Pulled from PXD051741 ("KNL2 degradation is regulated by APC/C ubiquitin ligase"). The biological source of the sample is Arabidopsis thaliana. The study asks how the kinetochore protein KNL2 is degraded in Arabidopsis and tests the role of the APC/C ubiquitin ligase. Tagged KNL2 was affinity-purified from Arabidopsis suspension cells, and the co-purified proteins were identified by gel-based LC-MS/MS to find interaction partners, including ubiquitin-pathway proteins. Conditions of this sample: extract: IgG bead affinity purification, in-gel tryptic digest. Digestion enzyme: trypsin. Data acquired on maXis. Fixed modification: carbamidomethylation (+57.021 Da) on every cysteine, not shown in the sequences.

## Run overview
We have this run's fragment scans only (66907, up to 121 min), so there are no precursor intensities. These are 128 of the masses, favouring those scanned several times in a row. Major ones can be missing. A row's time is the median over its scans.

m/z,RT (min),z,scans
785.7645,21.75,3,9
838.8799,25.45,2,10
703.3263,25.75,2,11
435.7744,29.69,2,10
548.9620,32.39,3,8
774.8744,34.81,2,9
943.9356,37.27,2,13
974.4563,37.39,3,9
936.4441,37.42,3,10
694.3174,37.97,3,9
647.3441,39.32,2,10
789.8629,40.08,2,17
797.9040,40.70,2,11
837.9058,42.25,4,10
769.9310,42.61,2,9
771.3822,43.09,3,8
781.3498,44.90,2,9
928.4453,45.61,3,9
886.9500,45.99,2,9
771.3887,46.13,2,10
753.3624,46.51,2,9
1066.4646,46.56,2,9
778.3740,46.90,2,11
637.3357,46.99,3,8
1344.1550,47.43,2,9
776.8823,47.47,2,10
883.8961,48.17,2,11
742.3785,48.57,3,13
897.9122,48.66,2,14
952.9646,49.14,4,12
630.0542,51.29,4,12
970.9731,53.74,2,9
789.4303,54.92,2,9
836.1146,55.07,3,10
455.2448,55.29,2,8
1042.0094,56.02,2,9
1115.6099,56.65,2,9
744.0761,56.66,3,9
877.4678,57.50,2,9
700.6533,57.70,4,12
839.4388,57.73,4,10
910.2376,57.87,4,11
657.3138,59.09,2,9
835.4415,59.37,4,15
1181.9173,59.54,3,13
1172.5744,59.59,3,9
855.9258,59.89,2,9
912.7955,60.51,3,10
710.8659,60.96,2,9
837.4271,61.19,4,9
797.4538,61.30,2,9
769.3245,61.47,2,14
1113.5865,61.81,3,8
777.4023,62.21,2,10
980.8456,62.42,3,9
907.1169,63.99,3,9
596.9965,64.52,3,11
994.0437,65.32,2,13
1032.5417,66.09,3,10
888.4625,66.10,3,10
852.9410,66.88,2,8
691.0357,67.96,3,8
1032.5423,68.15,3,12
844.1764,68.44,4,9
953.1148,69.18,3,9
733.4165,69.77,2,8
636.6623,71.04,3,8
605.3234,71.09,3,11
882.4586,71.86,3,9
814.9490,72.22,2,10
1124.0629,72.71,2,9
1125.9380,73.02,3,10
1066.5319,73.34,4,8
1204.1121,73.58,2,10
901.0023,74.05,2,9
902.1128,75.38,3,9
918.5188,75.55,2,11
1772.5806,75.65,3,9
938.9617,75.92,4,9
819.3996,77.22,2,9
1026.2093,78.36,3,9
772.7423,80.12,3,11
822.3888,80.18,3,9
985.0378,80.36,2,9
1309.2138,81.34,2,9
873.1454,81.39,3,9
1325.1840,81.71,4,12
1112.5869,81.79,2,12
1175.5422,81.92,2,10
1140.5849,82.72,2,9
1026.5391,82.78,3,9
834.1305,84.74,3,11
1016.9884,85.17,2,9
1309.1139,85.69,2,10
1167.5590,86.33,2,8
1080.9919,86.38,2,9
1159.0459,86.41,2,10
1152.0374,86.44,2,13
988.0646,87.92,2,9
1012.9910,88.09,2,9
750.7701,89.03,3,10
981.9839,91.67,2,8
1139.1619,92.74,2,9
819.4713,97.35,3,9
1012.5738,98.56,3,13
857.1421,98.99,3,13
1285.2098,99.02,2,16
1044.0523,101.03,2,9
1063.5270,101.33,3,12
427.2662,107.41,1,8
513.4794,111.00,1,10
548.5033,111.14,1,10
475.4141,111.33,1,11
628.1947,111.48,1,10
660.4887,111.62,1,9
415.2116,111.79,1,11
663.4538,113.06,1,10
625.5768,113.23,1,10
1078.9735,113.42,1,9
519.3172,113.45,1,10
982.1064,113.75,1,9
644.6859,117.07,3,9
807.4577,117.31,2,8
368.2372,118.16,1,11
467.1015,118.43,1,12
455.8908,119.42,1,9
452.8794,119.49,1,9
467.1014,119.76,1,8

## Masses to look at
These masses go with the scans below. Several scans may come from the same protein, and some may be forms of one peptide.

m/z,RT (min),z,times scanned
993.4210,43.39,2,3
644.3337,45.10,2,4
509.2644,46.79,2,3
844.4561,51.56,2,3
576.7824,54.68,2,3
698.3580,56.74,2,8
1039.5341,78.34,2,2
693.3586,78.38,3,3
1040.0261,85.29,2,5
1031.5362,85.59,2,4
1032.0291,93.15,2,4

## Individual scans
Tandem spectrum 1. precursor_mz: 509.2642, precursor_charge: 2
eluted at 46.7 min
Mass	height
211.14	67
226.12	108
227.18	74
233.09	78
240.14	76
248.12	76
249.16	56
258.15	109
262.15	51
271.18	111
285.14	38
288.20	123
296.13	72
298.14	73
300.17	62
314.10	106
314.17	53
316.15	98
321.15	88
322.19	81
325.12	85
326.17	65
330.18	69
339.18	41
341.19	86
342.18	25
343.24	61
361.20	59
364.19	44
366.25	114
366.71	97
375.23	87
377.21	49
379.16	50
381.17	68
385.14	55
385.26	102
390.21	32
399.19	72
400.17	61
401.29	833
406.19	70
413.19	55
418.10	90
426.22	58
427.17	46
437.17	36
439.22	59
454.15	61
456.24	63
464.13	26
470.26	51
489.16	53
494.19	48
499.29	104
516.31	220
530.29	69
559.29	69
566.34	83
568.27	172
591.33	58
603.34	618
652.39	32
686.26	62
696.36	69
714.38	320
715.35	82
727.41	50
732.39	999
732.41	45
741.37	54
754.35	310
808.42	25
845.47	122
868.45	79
Assignment: DGLESDLLR
Assignment confidence: 99%
Protein: Pentatricopeptide repeat-containing protein At3g02490, mitochondrial (AXX17_At5g15550, A0A178UN18)
Peak assignments: 227.18 -> int LL | 258.15 -> a3 | 271.18 -> y2-NH3 | 288.20 -> y2 | 298.14 -> int SDL-H2O | 316.15 -> int SDL | 401.29 -> y3 | 499.29 -> y4-NH3 | 516.31 -> y4 | 603.34 -> y5 | 714.38 -> y6-H2O | 732.39 -> y6 | 845.47 -> y7

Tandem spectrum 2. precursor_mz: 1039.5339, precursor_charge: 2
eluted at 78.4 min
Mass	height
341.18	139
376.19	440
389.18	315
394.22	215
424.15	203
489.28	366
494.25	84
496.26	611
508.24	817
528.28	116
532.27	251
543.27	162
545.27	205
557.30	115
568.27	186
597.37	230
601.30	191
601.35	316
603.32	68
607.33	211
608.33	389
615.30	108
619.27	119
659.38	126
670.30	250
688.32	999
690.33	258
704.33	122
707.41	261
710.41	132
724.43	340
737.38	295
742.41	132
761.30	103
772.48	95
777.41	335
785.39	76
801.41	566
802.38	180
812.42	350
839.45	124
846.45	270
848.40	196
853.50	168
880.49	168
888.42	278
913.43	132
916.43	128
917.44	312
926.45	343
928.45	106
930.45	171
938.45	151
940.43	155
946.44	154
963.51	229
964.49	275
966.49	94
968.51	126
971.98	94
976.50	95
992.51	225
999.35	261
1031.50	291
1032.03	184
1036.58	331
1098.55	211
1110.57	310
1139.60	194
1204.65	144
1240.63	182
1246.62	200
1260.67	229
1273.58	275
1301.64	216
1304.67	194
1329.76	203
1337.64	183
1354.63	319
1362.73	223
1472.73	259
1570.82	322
Assignment: ILGGNGLVDEFWGLVDVM[Oxidation]K
Assignment confidence: 90%
Protein: Pentatricopeptide repeat-containing protein At3g02490, mitochondrial (AXX17_At5g15550, A0A178UN18)
Peak assignments: 376.19 -> y3-NH3 | 508.24 -> y4 | 608.33 -> b7-NH3 | 707.41 -> b8-NH3 | 724.43 -> b8 | 777.41 -> y7 | 812.42 -> y14²⁺ | 839.45 -> b9 | 917.44 -> y17-H2O²⁺ | 926.45 -> y17²⁺ | 963.51 -> y8 | 968.51 -> b10 | 1098.55 -> b11-NH3 | 1110.57 -> y9 | 1301.64 -> b12 | 1354.63 -> y11 | 1570.82 -> b15

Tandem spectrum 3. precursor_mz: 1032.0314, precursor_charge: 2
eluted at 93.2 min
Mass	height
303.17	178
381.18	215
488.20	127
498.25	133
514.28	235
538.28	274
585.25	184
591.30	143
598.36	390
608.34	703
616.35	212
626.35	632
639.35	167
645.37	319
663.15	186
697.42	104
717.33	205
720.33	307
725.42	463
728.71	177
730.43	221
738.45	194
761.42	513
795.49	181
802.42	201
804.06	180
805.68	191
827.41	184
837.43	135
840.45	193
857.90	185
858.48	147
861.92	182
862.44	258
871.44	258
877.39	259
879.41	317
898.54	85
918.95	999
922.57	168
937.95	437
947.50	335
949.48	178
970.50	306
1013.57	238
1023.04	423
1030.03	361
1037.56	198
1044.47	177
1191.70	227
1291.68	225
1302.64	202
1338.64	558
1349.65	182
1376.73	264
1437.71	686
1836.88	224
Assignment: ILGGN[Deamidated]GLVDEFWGLVDVMK
Assignment confidence: 85%
Protein: Pentatricopeptide repeat-containing protein At3g02490, mitochondrial (AXX17_At5g15550, A0A178UN18)
Peak assignments: 598.36 -> a7 | 608.34 -> b7-H2O | 626.35 -> b7 | 725.42 -> b8 | 761.42 -> y7 | 840.45 -> b9 | 861.92 -> y15²⁺ | 918.95 -> y17²⁺ | 947.50 -> y8 | 1023.04 -> precursor-H2O²⁺ | 1302.64 -> b12 | 1338.64 -> y11 | 1437.71 -> y12 | 1836.88 -> y17

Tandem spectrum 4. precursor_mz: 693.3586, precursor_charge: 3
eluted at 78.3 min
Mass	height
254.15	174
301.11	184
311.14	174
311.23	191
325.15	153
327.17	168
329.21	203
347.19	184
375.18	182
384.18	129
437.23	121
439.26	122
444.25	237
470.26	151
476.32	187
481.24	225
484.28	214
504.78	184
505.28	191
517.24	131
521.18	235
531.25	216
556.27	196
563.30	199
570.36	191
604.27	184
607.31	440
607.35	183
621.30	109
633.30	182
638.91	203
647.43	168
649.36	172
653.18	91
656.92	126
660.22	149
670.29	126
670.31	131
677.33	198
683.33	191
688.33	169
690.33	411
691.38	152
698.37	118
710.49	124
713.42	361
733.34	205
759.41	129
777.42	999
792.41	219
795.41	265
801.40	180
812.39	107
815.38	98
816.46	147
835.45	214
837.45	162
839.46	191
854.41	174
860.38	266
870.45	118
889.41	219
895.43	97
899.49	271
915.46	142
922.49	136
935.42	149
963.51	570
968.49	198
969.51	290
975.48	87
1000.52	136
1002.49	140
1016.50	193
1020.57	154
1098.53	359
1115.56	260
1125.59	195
Same neutral mass as scan 2, at another charge and at about the same time. Shared peaks include scan 2's b9, b10, y7 and y8.
Assignment: ILGGNGLVDEFWGLVDVM[Oxidation]K
Assignment confidence: 90%
Protein: Pentatricopeptide repeat-containing protein At3g02490, mitochondrial (AXX17_At5g15550, A0A178UN18)
Peak assignments: 607.31 -> y5 | 607.35 -> b7-H2O | 713.42 -> y7-CH4SO | 759.41 -> y7-H2O | 777.42 -> y7 | 812.39 -> y14²⁺ | 839.46 -> b9 | 889.41 -> y16-NH3²⁺ | 899.49 -> y8-CH4SO | 963.51 -> y8 | 968.49 -> b10 | 1098.53 -> b11-NH3 | 1115.56 -> b11

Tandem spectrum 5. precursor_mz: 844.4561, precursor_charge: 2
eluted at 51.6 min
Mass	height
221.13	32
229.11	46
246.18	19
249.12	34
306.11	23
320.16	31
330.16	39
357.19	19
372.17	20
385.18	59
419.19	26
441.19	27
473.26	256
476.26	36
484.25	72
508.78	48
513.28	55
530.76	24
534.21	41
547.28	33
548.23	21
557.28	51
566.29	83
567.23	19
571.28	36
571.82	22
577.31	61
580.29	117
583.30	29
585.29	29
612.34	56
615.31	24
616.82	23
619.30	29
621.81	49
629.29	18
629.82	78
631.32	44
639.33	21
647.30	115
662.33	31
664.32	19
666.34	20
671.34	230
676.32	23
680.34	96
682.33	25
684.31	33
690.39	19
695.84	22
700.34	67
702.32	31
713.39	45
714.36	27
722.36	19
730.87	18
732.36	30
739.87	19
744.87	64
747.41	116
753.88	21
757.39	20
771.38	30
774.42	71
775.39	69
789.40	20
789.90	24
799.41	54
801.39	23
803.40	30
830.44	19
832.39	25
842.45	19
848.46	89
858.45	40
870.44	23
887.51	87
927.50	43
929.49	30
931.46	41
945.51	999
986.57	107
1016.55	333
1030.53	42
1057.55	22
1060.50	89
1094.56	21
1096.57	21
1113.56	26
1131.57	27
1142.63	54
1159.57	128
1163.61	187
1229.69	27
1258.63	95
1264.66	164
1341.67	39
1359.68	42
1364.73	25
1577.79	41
Assignment: ELESSGVVISQDLALK
Assignment confidence: 90%
Protein: Pentatricopeptide repeat-containing protein At3g02490, mitochondrial (AXX17_At5g15550, A0A178UN18)
Peak assignments: 372.17 -> b3 | 441.19 -> b4-H2O | 684.31 -> b7-H2O | 702.32 -> b7 | 757.39 -> y7-NH3 | 774.42 -> y7 | 801.39 -> b8 | 887.51 -> y8 | 986.57 -> y9 | 1229.69 -> y12

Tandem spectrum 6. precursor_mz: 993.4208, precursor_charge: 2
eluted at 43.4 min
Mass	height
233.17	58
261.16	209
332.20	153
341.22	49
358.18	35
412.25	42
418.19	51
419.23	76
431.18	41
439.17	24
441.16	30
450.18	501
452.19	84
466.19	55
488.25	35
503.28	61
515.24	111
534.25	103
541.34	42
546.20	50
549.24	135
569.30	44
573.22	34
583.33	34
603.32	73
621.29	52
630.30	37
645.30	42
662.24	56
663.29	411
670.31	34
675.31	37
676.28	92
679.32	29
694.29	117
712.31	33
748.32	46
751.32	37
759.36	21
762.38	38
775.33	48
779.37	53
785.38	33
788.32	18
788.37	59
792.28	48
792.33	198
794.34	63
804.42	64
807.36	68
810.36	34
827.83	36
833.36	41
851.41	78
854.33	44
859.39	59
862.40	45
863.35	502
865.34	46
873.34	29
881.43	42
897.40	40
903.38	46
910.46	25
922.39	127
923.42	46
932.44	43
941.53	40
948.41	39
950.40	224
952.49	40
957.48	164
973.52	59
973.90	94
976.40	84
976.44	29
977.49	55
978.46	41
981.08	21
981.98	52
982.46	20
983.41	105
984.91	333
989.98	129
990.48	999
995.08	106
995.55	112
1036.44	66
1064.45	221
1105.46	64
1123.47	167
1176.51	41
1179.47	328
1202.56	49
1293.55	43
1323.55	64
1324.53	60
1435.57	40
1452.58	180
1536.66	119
Assignment: LFASDCLDNSAENVCDR
Assignment confidence: 99%
Protein: Pentatricopeptide repeat-containing protein At3g02490, mitochondrial (AXX17_At5g15550, A0A178UN18)
Peak assignments: 233.17 -> a2 | 261.16 -> b2 | 332.20 -> b3 | 419.23 -> b4 | 450.18 -> y3 | 534.25 -> b5 | 549.24 -> y4 | 663.29 -> y5 | 676.28 -> b6-H2O | 694.29 -> b6 | 792.33 -> y6 | 827.83 -> y14²⁺ | 854.33 -> y15-H2O²⁺ | 863.35 -> y15²⁺ | 922.39 -> b8 | 950.40 -> y8 | 984.91 -> precursor-NH3²⁺ | 1036.44 -> b9 | 1064.45 -> y9 | 1105.46 -> b10-H2O | 1123.47 -> b10 | 1176.51 -> b11-H2O | 1179.47 -> y10 | 1323.55 -> b12 | 1435.57 -> y12-NH3 | 1452.58 -> y12 | 1536.66 -> b14

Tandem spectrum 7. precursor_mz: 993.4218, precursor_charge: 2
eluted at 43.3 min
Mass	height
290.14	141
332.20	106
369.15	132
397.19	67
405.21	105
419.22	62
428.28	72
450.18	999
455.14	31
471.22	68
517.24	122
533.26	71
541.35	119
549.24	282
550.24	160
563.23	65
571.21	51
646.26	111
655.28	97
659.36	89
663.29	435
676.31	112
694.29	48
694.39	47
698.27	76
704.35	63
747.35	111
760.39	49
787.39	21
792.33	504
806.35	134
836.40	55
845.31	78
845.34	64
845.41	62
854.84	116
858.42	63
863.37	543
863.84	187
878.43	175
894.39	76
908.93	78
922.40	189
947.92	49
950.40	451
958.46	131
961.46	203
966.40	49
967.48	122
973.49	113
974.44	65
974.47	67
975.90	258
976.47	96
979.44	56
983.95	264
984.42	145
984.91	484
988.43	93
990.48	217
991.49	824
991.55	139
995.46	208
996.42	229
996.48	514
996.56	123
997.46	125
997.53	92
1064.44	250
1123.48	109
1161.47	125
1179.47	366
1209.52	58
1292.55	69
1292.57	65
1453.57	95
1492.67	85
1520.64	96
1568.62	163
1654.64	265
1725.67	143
The same precursor as scan 6 and at about the same time. The peaks in common include scan 6's b10, y3, y4, y5, y6, y8, y9 and y10.
Assignment: LFASDCLDNSAENVCDR
Assignment confidence: 99%
Protein: Pentatricopeptide repeat-containing protein At3g02490, mitochondrial (AXX17_At5g15550, A0A178UN18)
Peak assignments: 290.14 -> y2 | 332.20 -> b3 | 419.22 -> b4 | 450.18 -> y3 | 549.24 -> y4 | 646.26 -> y5-NH3 | 663.29 -> y5 | 694.29 -> b6 | 792.33 -> y6 | 854.84 -> y15-NH3²⁺ | 863.37 -> y7 | 922.40 -> b8 | 950.40 -> y8 | 984.42 -> precursor-H2O²⁺ | 984.91 -> precursor-NH3²⁺ | 1064.44 -> y9 | 1123.48 -> b10 | 1161.47 -> y10-H2O | 1179.47 -> y10 | 1292.55 -> y11 | 1654.64 -> y14 | 1725.67 -> y15

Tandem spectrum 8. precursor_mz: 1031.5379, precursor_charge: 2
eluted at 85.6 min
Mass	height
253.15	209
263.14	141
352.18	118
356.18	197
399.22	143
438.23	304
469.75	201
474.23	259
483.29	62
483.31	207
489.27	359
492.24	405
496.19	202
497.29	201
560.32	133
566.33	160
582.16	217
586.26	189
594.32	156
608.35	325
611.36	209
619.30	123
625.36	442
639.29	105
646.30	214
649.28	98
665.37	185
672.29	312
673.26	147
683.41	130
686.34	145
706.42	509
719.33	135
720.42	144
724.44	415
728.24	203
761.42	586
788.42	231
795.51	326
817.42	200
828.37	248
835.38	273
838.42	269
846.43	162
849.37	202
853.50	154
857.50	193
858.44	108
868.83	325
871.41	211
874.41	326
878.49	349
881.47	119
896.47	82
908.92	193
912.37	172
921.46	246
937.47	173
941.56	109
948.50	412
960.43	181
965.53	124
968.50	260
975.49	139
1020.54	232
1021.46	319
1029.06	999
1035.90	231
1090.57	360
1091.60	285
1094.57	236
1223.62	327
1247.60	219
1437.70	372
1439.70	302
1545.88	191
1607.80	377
Against scan 3, this peptide measures about 0.99 Da lighter. The peaks in common include scan 3's y7 and y12. Shifted by that mass: scan 3's b7 to 625.36, b8 to 724.44.
Assignment: ILGGNGLVDEFWGLVDVMK
Assignment confidence: 90%
Protein: Pentatricopeptide repeat-containing protein At3g02490, mitochondrial (AXX17_At5g15550, A0A178UN18)
Peak assignments: 438.23 -> b5-NH3 | 492.24 -> y4 | 608.35 -> b7-NH3 | 625.36 -> b7 | 706.42 -> b8-H2O | 724.44 -> b8 | 761.42 -> y7 | 968.50 -> b10 | 1094.57 -> y9 | 1223.62 -> y10 | 1437.70 -> y12 | 1607.80 -> y14

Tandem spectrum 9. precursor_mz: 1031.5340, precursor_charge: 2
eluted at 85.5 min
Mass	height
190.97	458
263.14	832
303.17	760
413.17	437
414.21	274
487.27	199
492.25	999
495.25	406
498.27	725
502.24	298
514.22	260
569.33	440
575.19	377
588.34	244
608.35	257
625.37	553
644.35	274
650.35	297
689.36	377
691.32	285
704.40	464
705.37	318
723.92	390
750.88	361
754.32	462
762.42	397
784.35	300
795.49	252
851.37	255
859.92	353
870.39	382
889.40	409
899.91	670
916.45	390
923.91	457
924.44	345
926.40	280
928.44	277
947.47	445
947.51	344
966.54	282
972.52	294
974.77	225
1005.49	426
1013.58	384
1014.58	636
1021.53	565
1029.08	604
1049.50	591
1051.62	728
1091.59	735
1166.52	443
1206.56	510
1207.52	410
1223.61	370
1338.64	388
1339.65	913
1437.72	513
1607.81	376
Same precursor as scan 8 and at about the same time. Recurring here: scan 8's b7, y4, y10, y12 and y14.
Assignment: ILGGNGLVDEFWGLVDVMK
Assignment confidence: 90%
Protein: Pentatricopeptide repeat-containing protein At3g02490, mitochondrial (AXX17_At5g15550, A0A178UN18)
Peak assignments: 492.25 -> y4 | 495.25 -> b6-NH3 | 608.35 -> b7-NH3 | 625.37 -> b7 | 704.40 -> y6 | 947.51 -> y8 | 1223.61 -> y10 | 1338.64 -> y11 | 1437.72 -> y12 | 1607.81 -> y14

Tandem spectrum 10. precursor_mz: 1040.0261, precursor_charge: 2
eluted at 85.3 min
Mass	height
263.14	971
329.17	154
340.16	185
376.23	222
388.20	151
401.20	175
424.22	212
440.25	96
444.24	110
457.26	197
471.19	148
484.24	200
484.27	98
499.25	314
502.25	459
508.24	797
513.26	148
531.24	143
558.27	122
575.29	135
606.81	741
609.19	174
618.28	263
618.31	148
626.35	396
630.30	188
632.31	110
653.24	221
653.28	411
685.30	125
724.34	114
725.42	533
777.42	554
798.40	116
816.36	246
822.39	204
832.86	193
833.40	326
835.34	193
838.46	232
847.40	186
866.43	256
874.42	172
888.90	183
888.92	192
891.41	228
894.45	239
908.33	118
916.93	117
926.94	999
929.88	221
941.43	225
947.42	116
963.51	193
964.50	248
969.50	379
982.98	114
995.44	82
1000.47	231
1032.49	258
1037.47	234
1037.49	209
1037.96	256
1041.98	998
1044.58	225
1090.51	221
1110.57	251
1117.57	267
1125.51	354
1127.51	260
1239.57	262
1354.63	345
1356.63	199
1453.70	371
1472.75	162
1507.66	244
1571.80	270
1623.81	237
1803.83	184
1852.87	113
Compared with scan 2, this peptide measures about 0.98 Da heavier. The peaks in common include that scan's y4, y7, y8, y9 and y11. Shifted by that mass, divided by the ion's charge: scan 2's b8 to 725.42, b10 to 969.50, b15 to 1571.80, y17²⁺ to 926.94.
Assignment: ILGGN[Deamidated]GLVDEFWGLVDVM[Oxidation]K
Assignment confidence: 95%
Protein: Pentatricopeptide repeat-containing protein At3g02490, mitochondrial (AXX17_At5g15550, A0A178UN18)
Peak assignments: 444.24 -> y4-CH4SO | 508.24 -> y4 | 513.26 -> b6 | 626.35 -> b7 | 725.42 -> b8 | 777.42 -> y7 | 926.94 -> y17²⁺ | 963.51 -> y8 | 969.50 -> b10 | 1110.57 -> y9 | 1354.63 -> y11 | 1453.70 -> y12 | 1472.75 -> b14 | 1571.80 -> b15 | 1623.81 -> y14 | 1852.87 -> y17

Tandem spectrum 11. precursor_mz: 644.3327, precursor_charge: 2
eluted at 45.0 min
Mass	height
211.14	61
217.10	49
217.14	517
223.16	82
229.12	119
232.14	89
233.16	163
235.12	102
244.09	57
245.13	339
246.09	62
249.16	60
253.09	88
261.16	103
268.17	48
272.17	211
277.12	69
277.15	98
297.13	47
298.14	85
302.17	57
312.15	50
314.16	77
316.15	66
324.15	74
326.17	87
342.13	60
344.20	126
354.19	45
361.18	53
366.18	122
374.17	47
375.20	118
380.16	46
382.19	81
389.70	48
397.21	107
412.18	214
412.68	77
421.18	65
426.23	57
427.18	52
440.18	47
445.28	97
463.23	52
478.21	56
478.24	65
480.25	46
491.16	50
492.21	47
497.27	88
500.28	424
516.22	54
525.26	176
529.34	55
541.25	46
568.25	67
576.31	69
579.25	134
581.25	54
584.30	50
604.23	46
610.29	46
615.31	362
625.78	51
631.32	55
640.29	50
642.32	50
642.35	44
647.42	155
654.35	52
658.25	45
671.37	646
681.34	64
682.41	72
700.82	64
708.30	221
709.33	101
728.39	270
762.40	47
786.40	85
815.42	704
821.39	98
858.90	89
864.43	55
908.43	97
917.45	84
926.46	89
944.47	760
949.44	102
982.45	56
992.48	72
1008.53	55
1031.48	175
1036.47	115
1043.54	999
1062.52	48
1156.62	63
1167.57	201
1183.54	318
Assignment: MIVESLDVEPR
Assignment confidence: 99%
Protein: Pentatricopeptide repeat-containing protein At3g02490, mitochondrial (AXX17_At5g15550, A0A178UN18)
Peak assignments: 217.14 -> a2 | 245.13 -> b2 | 272.17 -> y2 | 298.14 -> int VES-H2O | 316.15 -> int VES | 344.20 -> b3 | 500.28 -> y4 | 615.31 -> y5 | 728.39 -> y6 | 815.42 -> y7 | 926.46 -> y8-H2O | 944.47 -> y8 | 1043.54 -> y9 | 1156.62 -> y10

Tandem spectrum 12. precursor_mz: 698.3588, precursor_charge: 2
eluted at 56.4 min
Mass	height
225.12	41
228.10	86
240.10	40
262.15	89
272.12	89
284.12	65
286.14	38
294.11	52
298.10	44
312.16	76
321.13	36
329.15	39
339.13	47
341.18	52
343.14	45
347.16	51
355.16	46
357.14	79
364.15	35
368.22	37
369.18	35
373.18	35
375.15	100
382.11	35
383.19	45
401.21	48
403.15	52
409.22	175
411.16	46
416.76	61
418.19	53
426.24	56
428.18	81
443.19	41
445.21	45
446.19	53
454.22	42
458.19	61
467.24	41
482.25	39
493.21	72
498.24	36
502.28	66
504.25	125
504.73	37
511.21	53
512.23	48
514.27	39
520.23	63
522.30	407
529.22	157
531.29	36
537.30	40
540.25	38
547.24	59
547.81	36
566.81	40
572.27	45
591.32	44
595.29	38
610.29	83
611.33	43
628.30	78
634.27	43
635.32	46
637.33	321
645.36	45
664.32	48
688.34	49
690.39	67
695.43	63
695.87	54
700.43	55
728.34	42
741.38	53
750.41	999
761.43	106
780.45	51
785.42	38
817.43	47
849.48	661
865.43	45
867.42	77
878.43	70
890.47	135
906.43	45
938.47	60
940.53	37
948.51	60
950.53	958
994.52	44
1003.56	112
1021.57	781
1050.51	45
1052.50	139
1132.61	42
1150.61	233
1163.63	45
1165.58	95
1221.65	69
Assignment: SSAEATVIDIFSR
Assignment confidence: 99%
Protein: Pentatricopeptide repeat-containing protein At3g02490, mitochondrial (AXX17_At5g15550, A0A178UN18)
Peak assignments: 228.10 -> b3-H2O | 262.15 -> y2 | 272.12 -> int AEA | 347.16 -> a4 | 357.14 -> b4-H2O | 375.15 -> b4 | 401.21 -> int EATV | 409.22 -> y3 | 418.19 -> a5 | 428.18 -> b5-H2O | 446.19 -> b5 | 502.28 -> y9-H2O²⁺ | 522.30 -> y4 | 529.22 -> b6-H2O | 547.24 -> b6 | 566.81 -> y10-H2O²⁺ | 611.33 -> y11²⁺ | 628.30 -> b7-H2O | 637.33 -> y5 | 741.38 -> b8-H2O | 750.41 -> y6 | 849.48 -> y7 | 950.53 -> y8 | 1003.56 -> y9-H2O | 1021.57 -> y9 | 1132.61 -> y10-H2O | 1150.61 -> y10 | 1221.65 -> y11

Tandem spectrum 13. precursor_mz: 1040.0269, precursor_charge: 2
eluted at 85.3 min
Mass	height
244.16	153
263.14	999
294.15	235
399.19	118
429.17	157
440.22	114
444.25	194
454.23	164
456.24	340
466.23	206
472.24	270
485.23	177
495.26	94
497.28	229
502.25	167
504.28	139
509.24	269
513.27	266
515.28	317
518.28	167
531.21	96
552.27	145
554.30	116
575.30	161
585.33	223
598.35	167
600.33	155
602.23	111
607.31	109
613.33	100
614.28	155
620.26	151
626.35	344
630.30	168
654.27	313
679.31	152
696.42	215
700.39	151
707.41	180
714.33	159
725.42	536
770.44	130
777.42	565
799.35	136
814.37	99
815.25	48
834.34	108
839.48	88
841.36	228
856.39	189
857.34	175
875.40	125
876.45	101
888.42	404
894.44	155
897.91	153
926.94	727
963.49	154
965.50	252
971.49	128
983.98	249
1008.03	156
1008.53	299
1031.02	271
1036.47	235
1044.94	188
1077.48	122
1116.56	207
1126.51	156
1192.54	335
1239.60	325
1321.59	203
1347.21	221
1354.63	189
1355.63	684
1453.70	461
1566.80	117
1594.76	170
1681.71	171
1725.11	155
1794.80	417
The same precursor as scan 10 and at about the same time. Shared peaks include that scan's b6, b7, b8, y7, y8, y11, y12 and y17²⁺.
Assignment: ILGGN[Deamidated]GLVDEFWGLVDVM[Oxidation]K
Assignment confidence: 95%
Protein: Pentatricopeptide repeat-containing protein At3g02490, mitochondrial (AXX17_At5g15550, A0A178UN18)
Peak assignments: 294.15 -> y2 | 444.25 -> y4-CH4SO | 456.24 -> b5 | 495.26 -> b6-H2O | 513.27 -> b6 | 598.35 -> a7 | 607.31 -> y5 | 626.35 -> b7 | 707.41 -> b8-H2O | 725.42 -> b8 | 777.42 -> y7 | 926.94 -> y17²⁺ | 963.49 -> y8 | 1008.03 -> precursor-CH4SO²⁺ | 1008.53 -> precursor-CH4SO²⁺ iso1 | 1031.02 -> precursor-H2O²⁺ | 1116.56 -> b11 | 1239.60 -> y10 | 1354.63 -> y11 | 1453.70 -> y12 | 1566.80 -> y13

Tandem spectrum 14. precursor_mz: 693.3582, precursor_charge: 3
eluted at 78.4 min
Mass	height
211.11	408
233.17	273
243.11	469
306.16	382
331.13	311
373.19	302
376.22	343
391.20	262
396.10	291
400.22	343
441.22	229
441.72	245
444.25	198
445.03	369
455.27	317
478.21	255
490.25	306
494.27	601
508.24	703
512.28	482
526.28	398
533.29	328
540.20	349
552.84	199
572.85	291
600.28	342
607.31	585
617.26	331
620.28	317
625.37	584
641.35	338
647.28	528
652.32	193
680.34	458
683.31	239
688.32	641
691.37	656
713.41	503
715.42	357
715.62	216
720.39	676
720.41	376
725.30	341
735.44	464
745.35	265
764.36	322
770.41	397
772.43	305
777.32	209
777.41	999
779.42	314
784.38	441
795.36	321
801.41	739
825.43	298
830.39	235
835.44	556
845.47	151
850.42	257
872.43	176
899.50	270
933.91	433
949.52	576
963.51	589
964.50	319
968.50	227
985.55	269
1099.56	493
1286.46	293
Same neutral mass as scan 2, at another charge and at about the same time. Recurring here: scan 2's b10, y4 and y7.
Assignment: ILGGNGLVDEFWGLVDVM[Oxidation]K
Assignment confidence: 99%
Protein: Pentatricopeptide repeat-containing protein At3g02490, mitochondrial (AXX17_At5g15550, A0A178UN18)
Peak assignments: 494.27 -> b6-H2O | 508.24 -> y4 | 512.28 -> b6 | 607.31 -> y5 | 625.37 -> b7 | 713.41 -> y7-CH4SO | 720.39 -> y6 | 777.41 -> y7 | 899.50 -> y8-CH4SO | 968.50 -> b10

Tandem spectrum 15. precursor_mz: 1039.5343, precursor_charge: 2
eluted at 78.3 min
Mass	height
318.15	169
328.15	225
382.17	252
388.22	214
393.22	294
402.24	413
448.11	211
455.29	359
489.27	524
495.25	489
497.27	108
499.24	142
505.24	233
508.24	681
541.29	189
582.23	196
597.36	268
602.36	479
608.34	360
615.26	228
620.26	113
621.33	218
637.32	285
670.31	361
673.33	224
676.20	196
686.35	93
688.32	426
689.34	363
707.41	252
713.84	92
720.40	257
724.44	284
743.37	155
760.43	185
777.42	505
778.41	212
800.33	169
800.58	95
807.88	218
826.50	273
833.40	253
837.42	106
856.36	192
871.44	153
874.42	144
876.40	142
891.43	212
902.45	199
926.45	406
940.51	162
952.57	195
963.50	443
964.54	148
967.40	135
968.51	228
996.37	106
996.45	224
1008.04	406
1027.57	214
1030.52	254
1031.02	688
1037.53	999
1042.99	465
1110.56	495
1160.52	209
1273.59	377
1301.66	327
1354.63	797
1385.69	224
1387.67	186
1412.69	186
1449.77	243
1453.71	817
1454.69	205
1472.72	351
Same neutral mass as scan 4, at another charge and at about the same time. Shared peaks include that scan's b10, y7 and y8.
Assignment: ILGGNGLVDEFWGLVDVM[Oxidation]K
Assignment confidence: 99%
Protein: Pentatricopeptide repeat-containing protein At3g02490, mitochondrial (AXX17_At5g15550, A0A178UN18)
Peak assignments: 393.22 -> y3 | 495.25 -> b6-NH3 | 508.24 -> y4 | 608.34 -> b7-NH3 | 707.41 -> b8-NH3 | 720.40 -> y6 | 724.44 -> b8 | 777.42 -> y7 | 926.45 -> y17²⁺ | 940.51 -> a10 | 963.50 -> y8 | 968.51 -> b10 | 1030.52 -> precursor-H2O²⁺ | 1031.02 -> precursor-NH3²⁺ | 1110.56 -> y9 | 1301.66 -> b12 | 1354.63 -> y11 | 1453.71 -> y12

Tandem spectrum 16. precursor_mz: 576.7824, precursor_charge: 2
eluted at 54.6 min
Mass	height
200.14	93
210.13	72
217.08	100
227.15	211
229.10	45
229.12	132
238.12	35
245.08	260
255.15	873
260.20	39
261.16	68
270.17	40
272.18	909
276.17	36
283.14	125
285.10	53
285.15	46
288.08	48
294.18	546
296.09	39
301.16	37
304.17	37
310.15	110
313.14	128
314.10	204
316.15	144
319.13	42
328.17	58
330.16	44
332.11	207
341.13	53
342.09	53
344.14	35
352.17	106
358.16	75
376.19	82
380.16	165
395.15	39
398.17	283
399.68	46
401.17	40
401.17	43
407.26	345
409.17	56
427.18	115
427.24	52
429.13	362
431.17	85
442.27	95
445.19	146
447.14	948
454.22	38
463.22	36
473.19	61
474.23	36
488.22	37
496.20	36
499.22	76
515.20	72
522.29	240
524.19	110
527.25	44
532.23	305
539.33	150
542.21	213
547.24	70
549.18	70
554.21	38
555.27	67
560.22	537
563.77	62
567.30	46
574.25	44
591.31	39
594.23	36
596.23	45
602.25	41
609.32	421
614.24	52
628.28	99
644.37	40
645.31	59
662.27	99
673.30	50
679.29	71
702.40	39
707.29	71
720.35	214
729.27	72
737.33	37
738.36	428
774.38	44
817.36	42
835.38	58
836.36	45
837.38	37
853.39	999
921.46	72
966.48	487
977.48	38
Assignment: WIDESDLFK
Assignment confidence: 99%
Protein: Pentatricopeptide repeat-containing protein At3g02490, mitochondrial (AXX17_At5g15550, A0A178UN18)
Peak assignments: 272.18 -> a2 | 276.17 -> y2-H2O | 294.18 -> y2 | 314.10 -> int DES-H2O | 316.15 -> int SDL | 332.11 -> int DES | 358.16 -> int IDE | 376.19 -> int DLF | 407.26 -> y3 | 445.19 -> int IDES | 447.14 -> int DESD | 463.22 -> int SDLF | 522.29 -> y4 | 591.31 -> y5-H2O | 609.32 -> y5 | 720.35 -> y6-H2O | 738.36 -> y6 | 835.38 -> y7-H2O | 836.36 -> y7-NH3 | 853.39 -> y7 | 966.48 -> y8

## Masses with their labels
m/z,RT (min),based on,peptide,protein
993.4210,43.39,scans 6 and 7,LFASDCLDNSAENVCDR,"Pentatricopeptide repeat-containing protein At3g02490, mitochondrial (A0A178UN18)"
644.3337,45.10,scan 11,MIVESLDVEPR,"Pentatricopeptide repeat-containing protein At3g02490, mitochondrial (A0A178UN18)"
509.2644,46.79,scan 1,DGLESDLLR,"Pentatricopeptide repeat-containing protein At3g02490, mitochondrial (A0A178UN18)"
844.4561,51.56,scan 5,ELESSGVVISQDLALK,"Pentatricopeptide repeat-containing protein At3g02490, mitochondrial (A0A178UN18)"
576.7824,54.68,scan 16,WIDESDLFK,"Pentatricopeptide repeat-containing protein At3g02490, mitochondrial (A0A178UN18)"
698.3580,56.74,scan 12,SSAEATVIDIFSR,"Pentatricopeptide repeat-containing protein At3g02490, mitochondrial (A0A178UN18)"
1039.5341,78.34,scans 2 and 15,ILGGNGLVDEFWGLVDVM[Oxidation]K,"Pentatricopeptide repeat-containing protein At3g02490, mitochondrial (A0A178UN18)"
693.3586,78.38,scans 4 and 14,ILGGNGLVDEFWGLVDVM[Oxidation]K,"Pentatricopeptide repeat-containing protein At3g02490, mitochondrial (A0A178UN18)"
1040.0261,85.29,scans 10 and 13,ILGGN[Deamidated]GLVDEFWGLVDVM[Oxidation]K,"Pentatricopeptide repeat-containing protein At3g02490, mitochondrial (A0A178UN18)"
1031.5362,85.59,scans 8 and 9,ILGGNGLVDEFWGLVDVMK,"Pentatricopeptide repeat-containing protein At3g02490, mitochondrial (A0A178UN18)"
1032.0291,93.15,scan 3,ILGGN[Deamidated]GLVDEFWGLVDVMK,"Pentatricopeptide repeat-containing protein At3g02490, mitochondrial (A0A178UN18)"

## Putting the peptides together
- Scans 1, 2, 3, 4, 5, 6, 7, 8, 9, 10, 11, 12, 13, 14, 15 and 16: 7 peptides of Pentatricopeptide repeat-containing protein At3g02490, mitochondrial (AXX17_At5g15550, A0A178UN18). These scans cover residues 84-96, 106-121, 159-177, 198-206, 210-226, 258-268 and 276-284 of its 667 residues.